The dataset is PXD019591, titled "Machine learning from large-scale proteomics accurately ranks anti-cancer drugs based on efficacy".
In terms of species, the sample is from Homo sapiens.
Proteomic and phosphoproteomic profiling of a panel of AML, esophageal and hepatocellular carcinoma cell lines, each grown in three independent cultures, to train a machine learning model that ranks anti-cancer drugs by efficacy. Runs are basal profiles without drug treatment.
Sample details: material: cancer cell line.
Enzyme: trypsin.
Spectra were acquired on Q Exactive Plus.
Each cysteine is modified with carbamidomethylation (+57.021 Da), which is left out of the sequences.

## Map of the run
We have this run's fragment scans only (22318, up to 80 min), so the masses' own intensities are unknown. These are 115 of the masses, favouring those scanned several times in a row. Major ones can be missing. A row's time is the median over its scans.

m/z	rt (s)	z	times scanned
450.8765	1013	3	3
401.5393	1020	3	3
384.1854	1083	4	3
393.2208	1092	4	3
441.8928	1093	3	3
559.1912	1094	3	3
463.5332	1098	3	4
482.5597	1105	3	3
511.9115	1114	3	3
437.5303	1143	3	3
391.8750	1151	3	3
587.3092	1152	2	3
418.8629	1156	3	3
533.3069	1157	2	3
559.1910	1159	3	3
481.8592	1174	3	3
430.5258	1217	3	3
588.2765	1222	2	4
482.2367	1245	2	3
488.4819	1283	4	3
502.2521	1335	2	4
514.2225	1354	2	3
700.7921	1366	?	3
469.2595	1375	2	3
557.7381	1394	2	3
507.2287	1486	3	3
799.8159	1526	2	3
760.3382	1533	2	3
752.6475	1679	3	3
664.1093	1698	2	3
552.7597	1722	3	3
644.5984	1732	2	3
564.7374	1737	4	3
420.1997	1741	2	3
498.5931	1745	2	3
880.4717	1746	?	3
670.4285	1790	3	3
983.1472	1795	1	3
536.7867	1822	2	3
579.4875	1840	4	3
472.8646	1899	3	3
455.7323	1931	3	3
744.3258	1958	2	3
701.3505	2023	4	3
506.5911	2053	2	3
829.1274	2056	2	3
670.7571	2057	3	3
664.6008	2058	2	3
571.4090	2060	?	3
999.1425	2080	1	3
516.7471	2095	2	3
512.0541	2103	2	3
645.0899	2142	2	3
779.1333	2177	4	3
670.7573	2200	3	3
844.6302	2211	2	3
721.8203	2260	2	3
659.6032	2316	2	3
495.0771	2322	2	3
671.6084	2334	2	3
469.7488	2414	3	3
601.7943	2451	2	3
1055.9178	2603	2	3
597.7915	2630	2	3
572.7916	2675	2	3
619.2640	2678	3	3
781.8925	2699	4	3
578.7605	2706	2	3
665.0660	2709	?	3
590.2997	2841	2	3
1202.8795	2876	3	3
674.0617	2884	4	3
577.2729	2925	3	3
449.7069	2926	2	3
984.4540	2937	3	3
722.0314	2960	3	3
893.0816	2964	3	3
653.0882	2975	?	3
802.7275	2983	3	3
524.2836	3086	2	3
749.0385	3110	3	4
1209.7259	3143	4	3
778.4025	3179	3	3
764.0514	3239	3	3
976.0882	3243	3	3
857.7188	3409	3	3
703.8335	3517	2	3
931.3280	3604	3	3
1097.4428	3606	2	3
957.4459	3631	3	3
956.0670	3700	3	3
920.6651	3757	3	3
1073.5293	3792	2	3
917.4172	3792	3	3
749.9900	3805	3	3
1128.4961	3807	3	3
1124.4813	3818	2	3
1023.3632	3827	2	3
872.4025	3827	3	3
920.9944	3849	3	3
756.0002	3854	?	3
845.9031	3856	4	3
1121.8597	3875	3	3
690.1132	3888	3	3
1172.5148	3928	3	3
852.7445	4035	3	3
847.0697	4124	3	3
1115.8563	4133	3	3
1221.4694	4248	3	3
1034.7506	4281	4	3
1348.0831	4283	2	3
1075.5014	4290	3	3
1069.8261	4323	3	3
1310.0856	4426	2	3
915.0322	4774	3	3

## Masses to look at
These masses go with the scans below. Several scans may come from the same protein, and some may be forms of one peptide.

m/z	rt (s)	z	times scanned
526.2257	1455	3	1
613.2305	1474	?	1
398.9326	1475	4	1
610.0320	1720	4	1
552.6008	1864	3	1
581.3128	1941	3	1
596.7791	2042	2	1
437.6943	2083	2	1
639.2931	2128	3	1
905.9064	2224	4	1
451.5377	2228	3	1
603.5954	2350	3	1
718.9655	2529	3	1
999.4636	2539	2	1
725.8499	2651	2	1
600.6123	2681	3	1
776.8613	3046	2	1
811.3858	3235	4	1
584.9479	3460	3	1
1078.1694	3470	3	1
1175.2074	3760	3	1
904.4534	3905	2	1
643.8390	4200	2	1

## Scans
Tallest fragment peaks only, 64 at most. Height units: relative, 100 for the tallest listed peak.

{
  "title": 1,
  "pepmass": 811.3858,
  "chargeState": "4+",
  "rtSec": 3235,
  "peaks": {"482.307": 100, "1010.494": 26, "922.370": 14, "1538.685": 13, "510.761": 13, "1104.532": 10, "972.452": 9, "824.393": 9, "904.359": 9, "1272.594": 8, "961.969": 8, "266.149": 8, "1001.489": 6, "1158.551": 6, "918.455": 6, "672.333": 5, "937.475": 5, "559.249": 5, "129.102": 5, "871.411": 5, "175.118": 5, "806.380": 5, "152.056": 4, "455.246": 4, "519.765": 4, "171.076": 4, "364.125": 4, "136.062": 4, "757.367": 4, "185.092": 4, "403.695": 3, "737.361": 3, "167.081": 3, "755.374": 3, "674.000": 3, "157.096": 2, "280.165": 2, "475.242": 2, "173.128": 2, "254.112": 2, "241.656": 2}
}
Proposed peptide: S[+79.9663]PVKPMDSITSPSIAELHNSVTNCDPPLR, probability 0.95
Protein: Zinc finger E-box-binding homeobox 2 (ZEB2, O60315)
Peak annotations: int(SP-CO) at 157.096; b2-H3PO4 at 167.081; y1 at 175.118; int(SP) at 185.092; y4²⁺ at 241.656; b3-H3PO4 at 266.149; b3 at 364.125; y4 at 482.307; b10-H3PO4²⁺ at 519.765; y18³⁺ at 674.000; b7-H3PO4 at 737.361; y6 at 757.367; b8-H3PO4 at 824.393; y7 at 871.411; b8-H2O at 904.359; y16²⁺ at 918.455; b8 at 922.370; b9-H3PO4 at 937.475; y17²⁺ at 961.969; y8 at 972.452; y18-H2O²⁺ at 1001.489; y18²⁺ at 1010.494; y20²⁺ at 1104.532; y10 at 1158.551; y11 at 1272.594

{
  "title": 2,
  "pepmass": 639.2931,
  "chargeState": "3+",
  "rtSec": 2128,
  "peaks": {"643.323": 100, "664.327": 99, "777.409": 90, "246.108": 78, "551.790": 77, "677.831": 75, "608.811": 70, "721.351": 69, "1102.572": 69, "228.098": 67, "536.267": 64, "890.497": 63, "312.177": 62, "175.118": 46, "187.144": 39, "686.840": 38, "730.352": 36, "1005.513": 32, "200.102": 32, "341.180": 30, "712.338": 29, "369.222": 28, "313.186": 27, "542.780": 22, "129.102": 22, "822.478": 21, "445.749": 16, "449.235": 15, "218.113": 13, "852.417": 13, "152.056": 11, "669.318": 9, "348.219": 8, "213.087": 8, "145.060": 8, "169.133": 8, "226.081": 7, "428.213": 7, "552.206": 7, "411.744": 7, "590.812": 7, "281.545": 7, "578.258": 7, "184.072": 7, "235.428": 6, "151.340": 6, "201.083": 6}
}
Proposed peptide: SGTLSSS[+79.9663]NPDLLQSHHR, probability 0.90; or SGTLSS[+79.9663]SNPDLLQSHHR, probability 0.10
Same sequence; the site is what is uncertain.
Protein: Rap guanine nucleotide exchange factor 2 (RAPGEF2, Q9Y4G8)
Peak annotations, assuming the first: b2 at 145.060; y1 at 175.118; int(PD) at 213.087; a3 at 218.113; b3-H2O at 228.098; b3 at 246.108; y2 at 312.177; b4-H2O at 341.180; b5-H2O at 428.213; y7²⁺ at 445.749; y3 at 449.235; y4 at 536.267; y9-H2O²⁺ at 542.780; y9²⁺ at 551.790; y10²⁺ at 608.811; y11-H3PO4²⁺ at 643.323; y5 at 664.327; y12-H3PO4²⁺ at 686.840; y13-H3PO4²⁺ at 730.352; y6 at 777.409; y7 at 890.497; y8 at 1005.513; y9 at 1102.572

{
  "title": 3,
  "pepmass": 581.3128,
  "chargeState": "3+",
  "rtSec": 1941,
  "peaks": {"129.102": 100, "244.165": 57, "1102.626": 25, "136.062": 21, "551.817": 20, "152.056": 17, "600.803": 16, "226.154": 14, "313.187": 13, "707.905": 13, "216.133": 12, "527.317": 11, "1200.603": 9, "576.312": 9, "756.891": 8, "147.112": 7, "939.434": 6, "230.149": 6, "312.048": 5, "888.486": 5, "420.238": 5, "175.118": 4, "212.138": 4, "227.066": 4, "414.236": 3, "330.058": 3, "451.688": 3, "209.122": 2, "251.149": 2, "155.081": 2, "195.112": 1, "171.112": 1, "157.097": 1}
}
Proposed peptide: KTPSKPPAQLS[+79.9663]PSVPK, probability 0.90
Protein: DNA repair protein XRCC1 (XRCC1, P18887)
Peak annotations: y1-H2O at 129.102; y1 at 147.112; int(PP) at 195.112; b2-H2O at 212.138; int(SK) at 216.133; y2-H2O at 226.154; b2 at 230.149; y2 at 244.165; int(PSK) at 313.187; b4 at 414.236; y5 at 527.317; y11-H3PO4²⁺ at 551.817; y11²⁺ at 600.803; y14-H3PO4²⁺ at 707.905; y14²⁺ at 756.891; y11-H3PO4 at 1102.626; y11 at 1200.603

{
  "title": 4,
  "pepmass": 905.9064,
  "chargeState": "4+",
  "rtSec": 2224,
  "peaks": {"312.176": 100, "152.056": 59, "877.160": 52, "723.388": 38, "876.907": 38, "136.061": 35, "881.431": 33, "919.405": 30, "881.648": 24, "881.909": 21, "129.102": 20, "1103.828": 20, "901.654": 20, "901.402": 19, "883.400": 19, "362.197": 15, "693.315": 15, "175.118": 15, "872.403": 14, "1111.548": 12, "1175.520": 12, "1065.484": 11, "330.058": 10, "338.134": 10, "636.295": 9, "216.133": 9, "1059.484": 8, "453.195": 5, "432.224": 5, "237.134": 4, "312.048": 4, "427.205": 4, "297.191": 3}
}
Proposed peptide: KSS[+79.9663]FNVSDVARPEAAGSPPEEGGCTEGTPAKDHR, probability 0.35; or KSSFNVSDVARPEAAGS[+79.9663]PPEEGGCTEGTPAKDHR, probability 0.25; or KSSFNVS[+79.9663]DVARPEAAGSPPEEGGCTEGTPAKDHR, probability 0.20; or KS[+79.9663]SFNVSDVARPEAAGSPPEEGGCTEGTPAKDHR, probability 0.05
Same sequence; the site is what is uncertain.
Protein: Rho GTPase-activating protein 45 (ARHGAP45, Q92619)
Peak annotations, assuming the first: y1 at 175.118; b2 at 216.133; int(PAK) at 297.191; y2 at 312.176; y6²⁺ at 362.197; y3 at 427.205; b4-H3PO4 at 432.224; int(PPEE) at 453.195; b11²⁺ at 636.295; y13²⁺ at 693.315; y6 at 723.388; b17-H2O²⁺ at 883.400; parent-H2O⁴⁺ at 901.402; parent-NH3⁴⁺ at 901.654; y17²⁺ at 919.405; b31³⁺ at 1065.484; b32³⁺ at 1103.828; y10 at 1111.548; b23²⁺ at 1175.520

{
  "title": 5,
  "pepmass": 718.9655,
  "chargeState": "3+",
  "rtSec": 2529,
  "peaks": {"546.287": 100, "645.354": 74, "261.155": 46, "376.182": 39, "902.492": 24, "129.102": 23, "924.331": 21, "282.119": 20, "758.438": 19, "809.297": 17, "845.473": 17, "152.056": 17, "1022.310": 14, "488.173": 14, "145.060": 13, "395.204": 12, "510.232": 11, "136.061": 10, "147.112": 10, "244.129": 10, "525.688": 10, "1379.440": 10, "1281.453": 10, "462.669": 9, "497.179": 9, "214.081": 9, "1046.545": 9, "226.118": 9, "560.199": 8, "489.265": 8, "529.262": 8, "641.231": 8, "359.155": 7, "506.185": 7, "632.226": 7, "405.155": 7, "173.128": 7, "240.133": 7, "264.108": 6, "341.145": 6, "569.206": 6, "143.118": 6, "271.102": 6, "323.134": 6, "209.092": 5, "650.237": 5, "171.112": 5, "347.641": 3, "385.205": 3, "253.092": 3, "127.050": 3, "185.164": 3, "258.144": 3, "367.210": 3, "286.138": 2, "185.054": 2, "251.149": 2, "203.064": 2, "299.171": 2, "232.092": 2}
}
Proposed peptide: SGHLDS[+79.9663]DDDSGSGSLVGIDNK, probability 0.99
Protein: TSC22 domain family protein 4 (TSC22D4, Q9Y3Q8)
Peak annotations: b2-H2O at 127.050; y1-H2O at 129.102; int(GI-CO) at 143.118; b2 at 145.060; y1 at 147.112; int(GI) at 171.112; int(DS-H2O) at 185.054; int(DS) at 203.064; int(SGS-H2O) at 214.081; int(SGS) at 232.092; int(GSL-H2O) at 240.133; y2-NH3 at 244.129; int(HL) at 251.149; int(GSL) at 258.144; y2 at 261.155; b3-H2O at 264.108; b3 at 282.119; int(GID) at 286.138; b7-H3PO4²⁺ at 347.641; y3-NH3 at 359.155; a4 at 367.210; y3 at 376.182; int(VGID) at 385.205; b4 at 395.204; b8-H3PO4²⁺ at 405.155; b9-H3PO4²⁺ at 462.669; y4 at 489.265; b10-H3PO4²⁺ at 506.185; b5 at 510.232; y5-NH3 at 529.262; y5 at 546.287; y6 at 645.354; b14-H3PO4²⁺ at 650.237; y7 at 758.438; b8-H3PO4 at 809.297; y8 at 845.473; y9 at 902.492; b9-H3PO4 at 924.331; b9 at 1022.310; y11 at 1046.545; b14-H2O at 1379.440

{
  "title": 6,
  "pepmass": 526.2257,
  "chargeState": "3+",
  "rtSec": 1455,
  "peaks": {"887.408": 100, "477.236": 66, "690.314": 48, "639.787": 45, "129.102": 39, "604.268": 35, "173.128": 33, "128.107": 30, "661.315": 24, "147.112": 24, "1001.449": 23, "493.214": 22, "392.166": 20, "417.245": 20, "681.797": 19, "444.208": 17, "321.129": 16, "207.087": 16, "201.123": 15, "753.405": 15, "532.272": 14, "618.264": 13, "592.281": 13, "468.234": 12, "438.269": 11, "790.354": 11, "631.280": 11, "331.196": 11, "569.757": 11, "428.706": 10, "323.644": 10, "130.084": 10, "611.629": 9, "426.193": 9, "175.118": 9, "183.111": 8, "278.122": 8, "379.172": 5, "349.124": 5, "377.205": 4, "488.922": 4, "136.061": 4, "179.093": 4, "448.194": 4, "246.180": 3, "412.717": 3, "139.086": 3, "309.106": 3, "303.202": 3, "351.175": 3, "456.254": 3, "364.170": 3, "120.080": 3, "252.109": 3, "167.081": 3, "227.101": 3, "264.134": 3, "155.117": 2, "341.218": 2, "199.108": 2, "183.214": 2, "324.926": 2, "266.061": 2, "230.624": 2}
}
Proposed peptide: VTAS[+79.9663]HNPEEDNGVK, probability 0.99
Protein: Phosphoacetylglucosamine mutase (PGM3, O95394)
Peak annotations: y1-H2O at 129.102; y1-NH3 at 130.084; y1 at 147.112; a2 at 173.128; b2-H2O at 183.111; int(PE-CO) at 199.108; b2 at 201.123; int(PE) at 227.101; y2 at 246.180; int(HN) at 252.109; y3 at 303.202; y4 at 417.245; y8²⁺ at 444.208; y5 at 532.272; y10²⁺ at 569.757; b6-H3PO4 at 592.281; y11-H3PO4²⁺ at 604.268; y12-H3PO4²⁺ at 639.787; y6 at 661.315; y13-H3PO4²⁺ at 690.314; y7 at 790.354; y8 at 887.408; y9 at 1001.449

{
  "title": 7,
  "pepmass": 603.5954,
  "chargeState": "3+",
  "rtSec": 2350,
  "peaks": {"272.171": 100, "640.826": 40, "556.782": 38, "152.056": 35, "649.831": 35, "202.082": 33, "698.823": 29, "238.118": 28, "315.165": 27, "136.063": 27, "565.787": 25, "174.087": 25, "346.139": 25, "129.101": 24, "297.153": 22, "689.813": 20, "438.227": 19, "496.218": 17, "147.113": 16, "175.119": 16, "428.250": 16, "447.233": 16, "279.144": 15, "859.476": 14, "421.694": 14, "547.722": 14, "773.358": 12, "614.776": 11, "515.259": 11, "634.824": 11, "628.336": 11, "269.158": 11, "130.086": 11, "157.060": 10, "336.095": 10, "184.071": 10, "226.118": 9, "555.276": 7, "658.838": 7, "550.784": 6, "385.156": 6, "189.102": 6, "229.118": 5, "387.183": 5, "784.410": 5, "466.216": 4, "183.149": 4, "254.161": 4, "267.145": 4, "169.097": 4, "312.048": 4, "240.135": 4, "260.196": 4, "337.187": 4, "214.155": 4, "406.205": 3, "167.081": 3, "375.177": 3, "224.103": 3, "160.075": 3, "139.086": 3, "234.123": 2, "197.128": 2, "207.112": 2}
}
Proposed peptide: NSLPAS[+79.9663]PAHQLSSS[+79.9663]PR, probability 0.75; or NSLPAS[+79.9663]PAHQLS[+79.9663]SSPR, probability 0.15; or NSLPAS[+79.9663]PAHQLSS[+79.9663]SPR, probability 0.10
Same sequence; the site is what is uncertain.
Protein: Histone-lysine N-methyltransferase, H3 lysine-79 specific (DOT1L, Q8TEK3)
Peak annotations, assuming the first: a2 at 174.087; y1 at 175.119; b2-H2O at 184.071; b2 at 202.082; y2-H2O at 254.161; y2 at 272.171; b3-H2O at 297.153; b3 at 315.165; int(PAS[+79.9663]) at 336.095; y8-H3PO4²⁺ at 447.233; y8²⁺ at 496.218; y5-H3PO4 at 515.259; y11-H3PO4²⁺ at 614.776; y6-H3PO4 at 628.336; y13-H3PO4²⁺ at 698.823

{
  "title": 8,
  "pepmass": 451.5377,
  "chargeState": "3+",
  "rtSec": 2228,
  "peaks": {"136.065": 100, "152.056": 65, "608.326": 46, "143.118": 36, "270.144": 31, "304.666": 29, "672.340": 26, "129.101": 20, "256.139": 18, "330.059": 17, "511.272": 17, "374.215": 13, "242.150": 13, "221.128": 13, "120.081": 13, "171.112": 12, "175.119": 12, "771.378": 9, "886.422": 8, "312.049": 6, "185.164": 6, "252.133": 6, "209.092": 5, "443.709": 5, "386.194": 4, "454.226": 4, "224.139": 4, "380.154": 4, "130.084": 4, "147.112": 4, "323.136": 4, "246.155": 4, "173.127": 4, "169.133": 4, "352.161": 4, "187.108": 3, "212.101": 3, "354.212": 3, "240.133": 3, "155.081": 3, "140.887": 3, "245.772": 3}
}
Proposed peptide: SS[+79.9663]LVDYPHQAR, probability 0.65; or S[+79.9663]SLVDYPHQAR, probability 0.35
Same sequence; the site is what is uncertain.
Protein: Rho GTPase-activating protein 45 (ARHGAP45, Q92619)
Peak annotations, assuming the first: y1 at 175.119; y2 at 246.155; y4²⁺ at 256.139; b3-H3PO4 at 270.144; y5²⁺ at 304.666; y3 at 374.215; int(S[+79.9663]LV) at 380.154; y6²⁺ at 386.194; y7²⁺ at 443.709; y4 at 511.272; y5 at 608.326; y6 at 771.378; y7 at 886.422

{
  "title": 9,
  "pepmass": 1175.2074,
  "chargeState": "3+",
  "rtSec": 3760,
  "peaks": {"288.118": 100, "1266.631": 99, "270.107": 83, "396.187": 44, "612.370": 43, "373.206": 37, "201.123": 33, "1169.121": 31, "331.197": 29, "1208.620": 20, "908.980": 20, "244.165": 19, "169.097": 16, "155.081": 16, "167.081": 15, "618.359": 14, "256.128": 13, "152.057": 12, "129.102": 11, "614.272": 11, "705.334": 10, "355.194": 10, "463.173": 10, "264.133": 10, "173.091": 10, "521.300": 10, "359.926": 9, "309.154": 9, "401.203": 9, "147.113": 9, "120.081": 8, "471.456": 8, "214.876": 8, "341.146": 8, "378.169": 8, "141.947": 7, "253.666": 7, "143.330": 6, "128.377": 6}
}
Proposed peptide: ATDIPASAS[+79.9663]PPPVAGVPFFKQS[+79.9663]PGHQS[+79.9663]PLASPK, probability 0.65; or ATDIPAS[+79.9663]ASPPPVAGVPFFKQS[+79.9663]PGHQS[+79.9663]PLASPK, probability 0.20; or none of these, probability 0.15
Same sequence; the site is what is uncertain.
Protein: Zinc finger protein 687 (ZNF687, Q8N1G0)
Peak annotations, assuming the first: Imm-F at 120.081; y1-H2O at 129.102; y1 at 147.113; b2-H2O at 155.081; int(PA) at 169.097; b2 at 173.091; y2 at 244.165; int(PAS) at 256.128; b3-H2O at 270.107; b3 at 288.118; y3 at 331.197; a4 at 373.206; b4 at 401.203; y6 at 612.370; y24-H3PO4²⁺ at 1266.631

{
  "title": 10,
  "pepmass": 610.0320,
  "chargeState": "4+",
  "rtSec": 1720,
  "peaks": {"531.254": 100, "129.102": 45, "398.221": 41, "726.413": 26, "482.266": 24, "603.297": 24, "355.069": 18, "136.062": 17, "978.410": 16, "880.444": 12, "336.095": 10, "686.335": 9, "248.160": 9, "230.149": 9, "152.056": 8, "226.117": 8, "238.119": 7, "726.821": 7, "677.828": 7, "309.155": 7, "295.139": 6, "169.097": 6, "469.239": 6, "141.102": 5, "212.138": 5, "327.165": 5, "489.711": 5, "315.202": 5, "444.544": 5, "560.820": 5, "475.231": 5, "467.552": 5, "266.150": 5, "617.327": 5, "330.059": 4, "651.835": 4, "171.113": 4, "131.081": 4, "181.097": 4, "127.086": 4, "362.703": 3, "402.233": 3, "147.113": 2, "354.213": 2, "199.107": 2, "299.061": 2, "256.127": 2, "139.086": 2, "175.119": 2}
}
Proposed peptide: TKPTQAAGPSS[+79.9663]PQKPPT[+79.9663]PEETK, probability 0.55; or TKPTQAAGPS[+79.9663]SPQKPPT[+79.9663]PEETK, probability 0.15; or T[+79.9663]KPTQAAGPSSPQKPPT[+79.9663]PEETK, probability 0.10; or TKPT[+79.9663]QAAGPSSPQKPPT[+79.9663]PEETK, probability 0.10
Same sequence; the site is what is uncertain.
Protein: DNA repair protein XRCC1 (XRCC1, P18887)
Peak annotations, assuming the first: y1-H2O at 129.102; y1 at 147.113; b2-H2O at 212.138; b2 at 230.149; y2 at 248.160; y11³⁺ at 444.544; y8²⁺ at 489.711; y5 at 603.297; y6-H3PO4 at 686.335; y8-H3PO4 at 880.444; y8 at 978.410

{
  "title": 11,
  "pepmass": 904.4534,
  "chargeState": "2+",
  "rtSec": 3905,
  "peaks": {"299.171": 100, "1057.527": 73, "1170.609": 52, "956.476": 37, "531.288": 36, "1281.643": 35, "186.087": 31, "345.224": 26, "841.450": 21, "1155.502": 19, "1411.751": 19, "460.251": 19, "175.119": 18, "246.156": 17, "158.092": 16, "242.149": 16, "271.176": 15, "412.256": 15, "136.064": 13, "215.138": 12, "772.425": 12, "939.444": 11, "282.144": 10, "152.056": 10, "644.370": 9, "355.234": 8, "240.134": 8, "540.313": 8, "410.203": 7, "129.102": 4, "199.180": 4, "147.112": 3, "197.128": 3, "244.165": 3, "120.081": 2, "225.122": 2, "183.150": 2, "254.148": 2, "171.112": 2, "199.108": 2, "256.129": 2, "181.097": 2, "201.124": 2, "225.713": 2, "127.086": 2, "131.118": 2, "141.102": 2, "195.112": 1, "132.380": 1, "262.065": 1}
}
Proposed peptide: NALLQLTDS[+79.9663]QIADVAR, probability 0.99
Protein: U5 small nuclear ribonucleoprotein 200 kDa helicase (SNRNP200, O75643)
Peak annotations: a2 at 158.092; int(VA) at 171.112; y1 at 175.119; b2 at 186.087; int(LT-H2O) at 197.128; int(LT) at 215.138; int(LQ) at 242.149; y2 at 246.156; a3 at 271.176; b3-NH3 at 282.144; b3 at 299.171; y3 at 345.224; int(LLQ) at 355.234; b4 at 412.256; y4 at 460.251; y5 at 531.288; b5 at 540.313; y6 at 644.370; y7 at 772.425; y8-H3PO4 at 841.450; y9-H3PO4 at 956.476; y10-H3PO4 at 1057.527; y10 at 1155.502; y11-H3PO4 at 1170.609; y13-H3PO4 at 1411.751

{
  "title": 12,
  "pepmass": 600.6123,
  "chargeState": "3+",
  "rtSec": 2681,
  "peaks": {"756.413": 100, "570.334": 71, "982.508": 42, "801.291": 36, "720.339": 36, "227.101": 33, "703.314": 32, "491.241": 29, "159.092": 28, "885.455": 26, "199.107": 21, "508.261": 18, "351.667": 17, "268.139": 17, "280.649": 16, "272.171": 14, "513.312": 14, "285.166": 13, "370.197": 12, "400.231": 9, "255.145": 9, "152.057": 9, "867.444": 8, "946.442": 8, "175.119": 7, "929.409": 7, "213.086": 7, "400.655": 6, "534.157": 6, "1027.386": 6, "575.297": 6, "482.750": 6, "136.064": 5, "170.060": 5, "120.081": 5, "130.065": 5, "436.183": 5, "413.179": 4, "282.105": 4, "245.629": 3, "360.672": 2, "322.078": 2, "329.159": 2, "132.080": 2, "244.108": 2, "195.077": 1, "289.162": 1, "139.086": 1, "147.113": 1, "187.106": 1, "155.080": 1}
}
Proposed peptide: QRPGS[+79.9663]PDPEWGLQPR, probability 0.99
Protein: Transmembrane protein C16orf54 (C16orf54, Q6UWD8)
Peak annotations: int(PG) at 155.080; Imm-W at 159.092; y1 at 175.119; int(PE-CO) at 199.107; int(PD) at 213.086; int(PE) at 227.101; int(WG) at 244.108; y2-NH3 at 255.145; b2-NH3 at 268.139; y2 at 272.171; b2 at 285.166; int(PGS[+79.9663]) at 322.078; b7-H3PO4²⁺ at 360.672; y6-NH3²⁺ at 370.197; y3 at 400.231; b7-H2O²⁺ at 400.655; int(PEW) at 413.179; y8-H2O²⁺ at 482.750; b5-H3PO4 at 508.261; y4 at 513.312; int(PGS[+79.9663]PD) at 534.157; y5 at 570.334; b7-H3PO4 at 720.339; y6 at 756.413; b7-NH3 at 801.291; y7-H2O at 867.444; y7 at 885.455; b9-H3PO4 at 946.442; y8 at 982.508; b9-NH3 at 1027.386

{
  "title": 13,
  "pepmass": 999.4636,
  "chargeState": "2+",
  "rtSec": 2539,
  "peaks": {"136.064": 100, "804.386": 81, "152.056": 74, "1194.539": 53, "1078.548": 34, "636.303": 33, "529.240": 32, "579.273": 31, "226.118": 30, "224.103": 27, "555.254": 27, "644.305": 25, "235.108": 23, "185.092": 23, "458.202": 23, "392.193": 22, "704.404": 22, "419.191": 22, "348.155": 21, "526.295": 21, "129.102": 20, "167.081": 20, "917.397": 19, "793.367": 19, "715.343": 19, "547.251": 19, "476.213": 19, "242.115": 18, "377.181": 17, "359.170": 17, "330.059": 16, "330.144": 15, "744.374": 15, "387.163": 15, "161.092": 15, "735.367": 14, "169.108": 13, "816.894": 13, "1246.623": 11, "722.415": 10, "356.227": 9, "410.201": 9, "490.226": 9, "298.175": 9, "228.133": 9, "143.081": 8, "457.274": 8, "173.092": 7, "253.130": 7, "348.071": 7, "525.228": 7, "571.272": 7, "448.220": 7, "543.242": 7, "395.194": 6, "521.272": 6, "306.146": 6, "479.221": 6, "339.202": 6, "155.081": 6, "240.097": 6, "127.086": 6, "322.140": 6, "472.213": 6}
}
Proposed peptide: INKTS[+79.9663]PVTASDPAGPSYAAA, probability 0.85; or INKTSPVT[+79.9663]ASDPAGPSYAAA, probability 0.05
Same sequence; the site is what is uncertain.
Protein: DNA repair protein XRCC1 (XRCC1, P18887)
Peak annotations, assuming the first: y2-H2O at 143.081; y2 at 161.092; int(PAG) at 226.118; b2 at 228.133; int(PVT) at 298.175; int(YAA) at 306.146; int(SYA) at 322.140; int(PSY-H2O) at 330.144; b3-NH3 at 339.202; int(PSY) at 348.155; b3 at 356.227; y4-H2O at 377.181; y4 at 395.194; int(PAGPS) at 410.201; int(PSYA) at 419.191; b4 at 457.274; int(PSYAA) at 490.226; b5-H3PO4 at 526.295; int(PVTASD) at 571.272; y6 at 579.273; y7 at 636.303; b7-H3PO4 at 722.415; b16-H2O²⁺ at 793.367; y9 at 804.386; b11 at 1194.539

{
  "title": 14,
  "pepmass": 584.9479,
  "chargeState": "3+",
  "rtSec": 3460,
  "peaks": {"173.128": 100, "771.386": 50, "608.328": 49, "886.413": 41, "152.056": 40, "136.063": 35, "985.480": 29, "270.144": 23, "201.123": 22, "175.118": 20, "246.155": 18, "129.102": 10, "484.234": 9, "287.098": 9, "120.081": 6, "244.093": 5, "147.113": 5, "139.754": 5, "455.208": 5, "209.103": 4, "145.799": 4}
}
Proposed peptide: TVS[+79.9663]LSSLVDYPHQAR, probability 0.70; or TVSLS[+79.9663]SLVDYPHQAR, probability 0.15; or TVSLSS[+79.9663]LVDYPHQAR, probability 0.10
Same sequence; the site is what is uncertain.
Protein: Rho GTPase-activating protein 45 (ARHGAP45, Q92619)
Peak annotations, assuming the first: a2 at 173.128; y1 at 175.118; b2 at 201.123; y2 at 246.155; b3-H3PO4 at 270.144; y8-H2O²⁺ at 484.234; y5 at 608.328; y6 at 771.386; y7 at 886.413; y8 at 985.480

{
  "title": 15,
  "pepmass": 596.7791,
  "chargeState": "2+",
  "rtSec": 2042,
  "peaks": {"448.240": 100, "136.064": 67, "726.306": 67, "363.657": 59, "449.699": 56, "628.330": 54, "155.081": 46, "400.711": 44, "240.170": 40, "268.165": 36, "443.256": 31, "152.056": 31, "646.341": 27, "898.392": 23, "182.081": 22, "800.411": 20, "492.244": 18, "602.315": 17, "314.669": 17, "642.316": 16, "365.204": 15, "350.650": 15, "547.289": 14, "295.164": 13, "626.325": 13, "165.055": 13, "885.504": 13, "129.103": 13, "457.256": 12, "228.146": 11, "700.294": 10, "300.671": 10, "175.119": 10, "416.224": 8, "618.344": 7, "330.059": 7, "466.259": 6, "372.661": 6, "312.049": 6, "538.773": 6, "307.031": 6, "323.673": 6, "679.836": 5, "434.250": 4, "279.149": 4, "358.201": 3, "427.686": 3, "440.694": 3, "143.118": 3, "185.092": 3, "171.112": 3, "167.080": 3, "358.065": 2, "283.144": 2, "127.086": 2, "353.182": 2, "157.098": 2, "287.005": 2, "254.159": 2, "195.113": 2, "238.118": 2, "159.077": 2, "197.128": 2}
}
Proposed peptide: RAHT[+79.9663]PTPGIY, probability 0.75; or RAHTPT[+79.9663]PGIY, probability 0.20
Same sequence; the site is what is uncertain.
Protein: Transformer-2 protein homolog alpha (TRA2A, Q13595)
Peak annotations, assuming the first: int(PG-CO) at 127.086; int(GI-CO) at 143.118; int(PG) at 155.081; int(GI) at 171.112; y1 at 182.081; b2 at 228.146; int(PGI) at 268.165; y2 at 295.164; b6-H3PO4²⁺ at 323.673; int(PTPG) at 353.182; b6-H2O²⁺ at 363.657; b3 at 365.204; b6²⁺ at 372.661; b8-H3PO4²⁺ at 400.711; b8-H2O²⁺ at 440.694; b4-H3PO4 at 448.240; b8²⁺ at 449.699; b9-H3PO4²⁺ at 457.256; b6-H3PO4 at 646.341; b6-H2O at 726.306; b8-H3PO4 at 800.411; b8 at 898.392

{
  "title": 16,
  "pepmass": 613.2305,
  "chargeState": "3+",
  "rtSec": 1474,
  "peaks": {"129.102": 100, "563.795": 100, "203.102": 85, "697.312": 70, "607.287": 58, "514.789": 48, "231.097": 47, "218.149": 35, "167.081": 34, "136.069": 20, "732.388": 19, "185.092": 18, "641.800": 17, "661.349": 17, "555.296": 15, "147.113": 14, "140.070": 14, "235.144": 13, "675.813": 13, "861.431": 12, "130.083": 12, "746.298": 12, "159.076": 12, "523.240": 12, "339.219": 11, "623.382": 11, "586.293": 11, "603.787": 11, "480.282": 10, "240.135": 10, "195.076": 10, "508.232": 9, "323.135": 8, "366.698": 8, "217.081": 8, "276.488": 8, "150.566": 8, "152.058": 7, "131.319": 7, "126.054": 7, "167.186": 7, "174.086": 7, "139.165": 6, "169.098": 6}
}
Proposed peptide: TEES[+79.9663]PAS[+79.9663]DEAGEKEAK, probability 0.99
Protein: Non-histone chromosomal protein HMG-14 (HMGN1, P05114)
Peak annotations: y1-H2O at 129.102; y1 at 147.113; a2 at 203.102; y2 at 218.149; b2 at 231.097; y7²⁺ at 366.698; y10-H3PO4²⁺ at 523.240; y12-H3PO4²⁺ at 607.287; y6 at 661.349; y7 at 732.388; y8 at 861.431

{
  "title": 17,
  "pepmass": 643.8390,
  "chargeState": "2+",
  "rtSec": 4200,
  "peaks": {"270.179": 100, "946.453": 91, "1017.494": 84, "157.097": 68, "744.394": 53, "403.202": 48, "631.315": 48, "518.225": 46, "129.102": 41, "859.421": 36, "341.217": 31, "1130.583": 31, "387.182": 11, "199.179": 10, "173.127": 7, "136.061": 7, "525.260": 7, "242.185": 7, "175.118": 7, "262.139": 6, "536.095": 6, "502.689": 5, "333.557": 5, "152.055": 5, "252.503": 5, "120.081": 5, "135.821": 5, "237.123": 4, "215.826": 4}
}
Proposed peptide: [+43.0058]-LLASDLLDNNR, probability 0.90
Protein: Inhibitor of nuclear factor kappa-B kinase subunit epsilon (IKBKE, Q14164)
Peak annotations: a1 at 129.102; b1 at 157.097; y1 at 175.118; a2 at 242.185; b2 at 270.179; b3 at 341.217; int(LASD) at 387.182; y3 at 403.202; y4 at 518.225; b5-H2O at 525.260; y5 at 631.315; y6 at 744.394; y7 at 859.421; y8 at 946.453; y9 at 1017.494; y10 at 1130.583

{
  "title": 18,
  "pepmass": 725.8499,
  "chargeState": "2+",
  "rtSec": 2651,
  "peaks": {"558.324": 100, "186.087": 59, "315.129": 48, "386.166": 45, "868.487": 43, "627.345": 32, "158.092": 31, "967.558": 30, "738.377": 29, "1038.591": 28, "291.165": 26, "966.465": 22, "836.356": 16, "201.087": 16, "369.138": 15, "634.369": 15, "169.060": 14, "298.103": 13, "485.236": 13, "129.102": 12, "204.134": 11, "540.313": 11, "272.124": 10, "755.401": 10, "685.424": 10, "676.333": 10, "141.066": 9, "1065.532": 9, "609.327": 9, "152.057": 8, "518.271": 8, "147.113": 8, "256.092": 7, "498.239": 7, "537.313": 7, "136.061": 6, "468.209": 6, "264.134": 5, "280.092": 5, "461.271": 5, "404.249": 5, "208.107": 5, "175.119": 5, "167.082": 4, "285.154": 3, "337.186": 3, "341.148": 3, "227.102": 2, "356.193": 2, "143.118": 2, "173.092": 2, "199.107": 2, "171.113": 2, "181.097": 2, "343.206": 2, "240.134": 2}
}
Proposed peptide: NAEAVLQS[+79.9663]PGLSGK, probability 0.99
Protein: Protein flightless-1 homolog (FLII, Q13045)
Peak annotations: y1-H2O at 129.102; int(AV-CO) at 143.118; y1 at 147.113; a2 at 158.092; b2-NH3 at 169.060; int(AV) at 171.113; int(AE-CO) at 173.092; b2 at 186.087; int(AE) at 201.087; y2 at 204.134; int(AEA) at 272.124; y3 at 291.165; b3-NH3 at 298.103; b3 at 315.129; b4-NH3 at 369.138; b4 at 386.166; y4 at 404.249; y5 at 461.271; b5-NH3 at 468.209; b5 at 485.236; y6-H2O at 540.313; y6 at 558.324; y7-H3PO4 at 627.345; y8-H3PO4 at 755.401; y8-NH3 at 836.356; y9-H3PO4 at 868.487; y9 at 966.465; y10-H3PO4 at 967.558; y11-H3PO4 at 1038.591; y10 at 1065.532

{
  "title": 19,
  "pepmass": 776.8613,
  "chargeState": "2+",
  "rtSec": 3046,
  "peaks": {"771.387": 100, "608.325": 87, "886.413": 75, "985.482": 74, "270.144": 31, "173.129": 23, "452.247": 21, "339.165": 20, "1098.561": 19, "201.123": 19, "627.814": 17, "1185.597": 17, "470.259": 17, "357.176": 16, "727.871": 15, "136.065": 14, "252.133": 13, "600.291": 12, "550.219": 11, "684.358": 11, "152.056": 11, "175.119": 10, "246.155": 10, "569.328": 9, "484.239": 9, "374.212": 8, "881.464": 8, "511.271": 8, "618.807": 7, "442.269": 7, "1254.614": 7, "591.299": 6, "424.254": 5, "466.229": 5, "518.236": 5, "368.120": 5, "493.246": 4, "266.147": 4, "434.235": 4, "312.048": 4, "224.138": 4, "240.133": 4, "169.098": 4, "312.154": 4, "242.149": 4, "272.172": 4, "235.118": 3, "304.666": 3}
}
Proposed peptide: SLS[+79.9663]SLVDYPHQAR, probability 0.99
Protein: Rho GTPase-activating protein 45 (ARHGAP45, Q92619)
Peak annotations: a2 at 173.129; y1 at 175.119; b2 at 201.123; int(PH) at 235.118; y2 at 246.155; b3-H3PO4 at 270.144; b4-H3PO4 at 357.176; b3 at 368.120; y3 at 374.212; b5-H3PO4 at 470.259; y8-H2O²⁺ at 484.239; y8²⁺ at 493.246; y4 at 511.271; b6-H3PO4 at 569.328; y5-NH3 at 591.299; y5 at 608.325; y11-H3PO4²⁺ at 627.814; b7-H3PO4 at 684.358; parent-H3PO4²⁺ at 727.871; y6 at 771.387; y7 at 886.413; y8 at 985.482; y9 at 1098.561; y10 at 1185.597; y11-H3PO4 at 1254.614

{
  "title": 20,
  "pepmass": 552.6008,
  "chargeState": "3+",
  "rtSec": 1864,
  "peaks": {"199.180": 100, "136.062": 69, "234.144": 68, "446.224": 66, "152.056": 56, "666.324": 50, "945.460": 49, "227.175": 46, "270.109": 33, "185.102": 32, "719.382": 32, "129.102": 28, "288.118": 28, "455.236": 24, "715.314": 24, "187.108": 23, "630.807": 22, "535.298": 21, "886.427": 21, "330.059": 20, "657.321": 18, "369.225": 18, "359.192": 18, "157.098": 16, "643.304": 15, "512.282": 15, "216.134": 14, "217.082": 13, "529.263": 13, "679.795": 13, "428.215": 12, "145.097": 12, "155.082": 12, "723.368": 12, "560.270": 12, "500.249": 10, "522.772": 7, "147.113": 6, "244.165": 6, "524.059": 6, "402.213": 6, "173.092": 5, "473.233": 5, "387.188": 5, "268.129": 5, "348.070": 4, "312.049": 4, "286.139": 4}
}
Proposed peptide: ILATDVSSKNT[+79.9663]PDSK, probability 0.90
Protein: Centromere protein C (CENPC, Q03188)
Peak annotations: y1-H2O at 129.102; int(AT-CO) at 145.097; y1 at 147.113; int(AT-H2O) at 155.082; int(AT) at 173.092; int(VS) at 187.108; a2 at 199.180; y2-H2O at 216.134; int(TD) at 217.082; b2 at 227.175; y2 at 234.144; int(ATD-H2O) at 270.109; int(ATD) at 288.118; int(ATDV) at 387.188; y4-H2O at 428.215; y4 at 446.224; y9-H3PO4²⁺ at 473.233; y10-H3PO4²⁺ at 522.772; y5-H3PO4 at 529.263; y12-H3PO4²⁺ at 630.807; y6-H3PO4 at 643.304; y13-H3PO4²⁺ at 666.324; y12²⁺ at 679.795; y13²⁺ at 715.314; y9-H3PO4 at 945.460

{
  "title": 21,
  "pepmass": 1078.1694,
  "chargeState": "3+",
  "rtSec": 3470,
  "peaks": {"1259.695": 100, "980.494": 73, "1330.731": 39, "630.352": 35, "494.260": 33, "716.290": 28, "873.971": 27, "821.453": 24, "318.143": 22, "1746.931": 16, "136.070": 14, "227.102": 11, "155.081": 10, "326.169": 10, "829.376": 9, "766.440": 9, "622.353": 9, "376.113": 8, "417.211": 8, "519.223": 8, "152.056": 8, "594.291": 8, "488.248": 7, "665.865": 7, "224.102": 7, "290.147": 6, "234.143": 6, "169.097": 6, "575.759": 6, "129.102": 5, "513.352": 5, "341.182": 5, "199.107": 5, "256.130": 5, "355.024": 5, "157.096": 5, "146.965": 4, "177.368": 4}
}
Proposed peptide: MEDPGSVLSTACGT[+79.9663]PGYVAPEVLAQKPYSK, probability 0.50; or MEDPGSVLS[+79.9663]TACGTPGYVAPEVLAQKPYSK, probability 0.25; or MEDPGSVLST[+79.9663]ACGTPGYVAPEVLAQKPYSK, probability 0.15
Same sequence; the site is what is uncertain.
Protein: Calcium/calmodulin-dependent protein kinase type 1 (CAMK1, Q14012)
Peak annotations, assuming the first: y1-H2O at 129.102; int(PG) at 155.081; int(AP) at 169.097; y3²⁺ at 199.107; int(PE) at 227.102; y2 at 234.143; int(PGY) at 318.143; int(PEV) at 326.169; int(PGSV) at 341.182; b3 at 376.113; int(PGYV) at 417.211; int(PGYVA) at 488.248; y4 at 494.260; y5 at 622.353; y11²⁺ at 630.352; y12²⁺ at 665.865; b7 at 716.290; y7 at 821.453; b8 at 829.376; y16²⁺ at 873.971; y11 at 1259.695; y12 at 1330.731; y16 at 1746.931

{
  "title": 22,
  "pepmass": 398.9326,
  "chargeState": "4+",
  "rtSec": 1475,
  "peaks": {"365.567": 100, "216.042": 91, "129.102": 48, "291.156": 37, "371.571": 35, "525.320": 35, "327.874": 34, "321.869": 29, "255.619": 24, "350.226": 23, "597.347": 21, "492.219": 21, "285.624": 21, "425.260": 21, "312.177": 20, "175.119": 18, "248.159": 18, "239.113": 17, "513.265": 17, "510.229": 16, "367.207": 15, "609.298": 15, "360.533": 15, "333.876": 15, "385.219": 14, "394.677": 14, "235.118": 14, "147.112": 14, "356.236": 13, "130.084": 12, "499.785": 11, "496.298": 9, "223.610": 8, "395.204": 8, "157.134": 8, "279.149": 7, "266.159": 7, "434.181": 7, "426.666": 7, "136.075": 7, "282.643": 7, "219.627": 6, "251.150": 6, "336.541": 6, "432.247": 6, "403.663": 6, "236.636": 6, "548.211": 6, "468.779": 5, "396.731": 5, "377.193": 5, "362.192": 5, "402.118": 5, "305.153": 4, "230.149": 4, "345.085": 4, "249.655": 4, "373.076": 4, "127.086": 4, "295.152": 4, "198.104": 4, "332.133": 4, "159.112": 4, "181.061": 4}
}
Proposed peptide: HKEDVY[+79.9663]ENLHTK, probability 0.99
Protein: Tyrosine-protein phosphatase non-receptor type 6 (PTPN6, P29350)
Peak annotations: y1-H2O at 129.102; y1-NH3 at 130.084; Imm-Y at 136.075; y1 at 147.112; b3²⁺ at 198.104; Imm-Y(ph) at 216.042; y2-H2O at 230.149; y2 at 248.159; y4²⁺ at 249.655; b4²⁺ at 255.619; b2 at 266.159; b5²⁺ at 305.153; y6-H2O²⁺ at 362.192; a3 at 367.207; b3-H2O at 377.193; y3 at 385.219; parent-NH3⁴⁺ at 394.677; b3 at 395.204; b6²⁺ at 426.666; b4-H2O at 492.219; b4 at 510.229; b8²⁺ at 548.211; b5 at 609.298

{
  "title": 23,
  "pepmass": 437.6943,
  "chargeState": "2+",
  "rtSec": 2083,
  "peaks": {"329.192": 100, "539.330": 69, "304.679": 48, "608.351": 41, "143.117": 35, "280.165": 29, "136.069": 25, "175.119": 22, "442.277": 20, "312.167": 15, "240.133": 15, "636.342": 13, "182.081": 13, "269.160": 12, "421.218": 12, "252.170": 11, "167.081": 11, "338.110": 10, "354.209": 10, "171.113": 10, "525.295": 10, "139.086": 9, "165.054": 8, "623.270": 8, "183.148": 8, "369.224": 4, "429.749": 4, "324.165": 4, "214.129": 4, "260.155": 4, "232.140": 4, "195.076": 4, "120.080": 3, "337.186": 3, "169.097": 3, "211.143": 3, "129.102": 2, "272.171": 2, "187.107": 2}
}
Proposed peptide: KS[+79.9663]YSPGR, probability 0.65; or KSYS[+79.9663]PGR, probability 0.20; or KSY[+79.9663]SPGR, probability 0.05
Same sequence; the site is what is uncertain.
Protein: Calcium homeostasis endoplasmic reticulum protein (CHERP, Q8IWX8)
Peak annotations, assuming the first: y1 at 175.119; y2-H2O at 214.129; y2 at 232.140; y3-NH3 at 312.167; y3 at 329.192

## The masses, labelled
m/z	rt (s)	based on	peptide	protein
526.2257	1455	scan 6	VTAS[+79.9663]HNPEEDNGVK	PGM3
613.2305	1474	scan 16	TEES[+79.9663]PAS[+79.9663]DEAGEKEAK	HMGN1
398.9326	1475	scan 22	HKEDVY[+79.9663]ENLHTK	PTPN6
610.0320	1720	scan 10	TKPTQAAGPSS[+79.9663]PQKPPT[+79.9663]PEETK (site uncertain)	XRCC1
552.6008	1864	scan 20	ILATDVSSKNT[+79.9663]PDSK	CENPC
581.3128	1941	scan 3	KTPSKPPAQLS[+79.9663]PSVPK	XRCC1
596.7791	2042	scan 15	RAHT[+79.9663]PTPGIY (site uncertain)	TRA2A
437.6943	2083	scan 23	KS[+79.9663]YSPGR (site uncertain)	CHERP
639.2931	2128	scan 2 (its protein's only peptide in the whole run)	SGTLSSS[+79.9663]NPDLLQSHHR (site uncertain)	RAPGEF2 (rests on one peptide)
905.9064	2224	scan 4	KSS[+79.9663]FNVSDVARPEAAGSPPEEGGCTEGTPAKDHR (site uncertain)	ARHGAP45
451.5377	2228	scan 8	SS[+79.9663]LVDYPHQAR (site uncertain)	ARHGAP45
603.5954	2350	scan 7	NSLPAS[+79.9663]PAHQLSSS[+79.9663]PR (site uncertain)	DOT1L
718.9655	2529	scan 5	SGHLDS[+79.9663]DDDSGSGSLVGIDNK	TSC22D4
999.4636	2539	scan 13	INKTS[+79.9663]PVTASDPAGPSYAAA (site uncertain)	XRCC1
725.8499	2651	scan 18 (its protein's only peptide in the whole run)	NAEAVLQS[+79.9663]PGLSGK	FLII (rests on one peptide)
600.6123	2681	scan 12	QRPGS[+79.9663]PDPEWGLQPR	C16orf54
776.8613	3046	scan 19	SLS[+79.9663]SLVDYPHQAR	ARHGAP45
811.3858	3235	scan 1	S[+79.9663]PVKPMDSITSPSIAELHNSVTNCDPPLR	ZEB2
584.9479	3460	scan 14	TVS[+79.9663]LSSLVDYPHQAR (site uncertain)	ARHGAP45
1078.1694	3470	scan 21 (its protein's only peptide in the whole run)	MEDPGSVLSTACGT[+79.9663]PGYVAPEVLAQKPYSK (site uncertain)	CAMK1 (rests on one peptide)
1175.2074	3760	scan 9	ATDIPASAS[+79.9663]PPPVAGVPFFKQS[+79.9663]PGHQS[+79.9663]PLASPK (site uncertain)	ZNF687
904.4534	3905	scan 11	NALLQLTDS[+79.9663]QIADVAR	SNRNP200
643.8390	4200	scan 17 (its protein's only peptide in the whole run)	[+43.0058]-LLASDLLDNNR	IKBKE (rests on one peptide)

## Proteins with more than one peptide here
- Scans 3, 10 and 13: 3 peptides of DNA repair protein XRCC1 (XRCC1, P18887). These scans cover residues 195-214, 256-271 and 437-458 of its 633 residues.
- Scans 4, 8, 14 and 19: 4 peptides of Rho GTPase-activating protein 45 (ARHGAP45, Q92619). These scans cover residues 576-609 and 947-961 of its 1136 residues.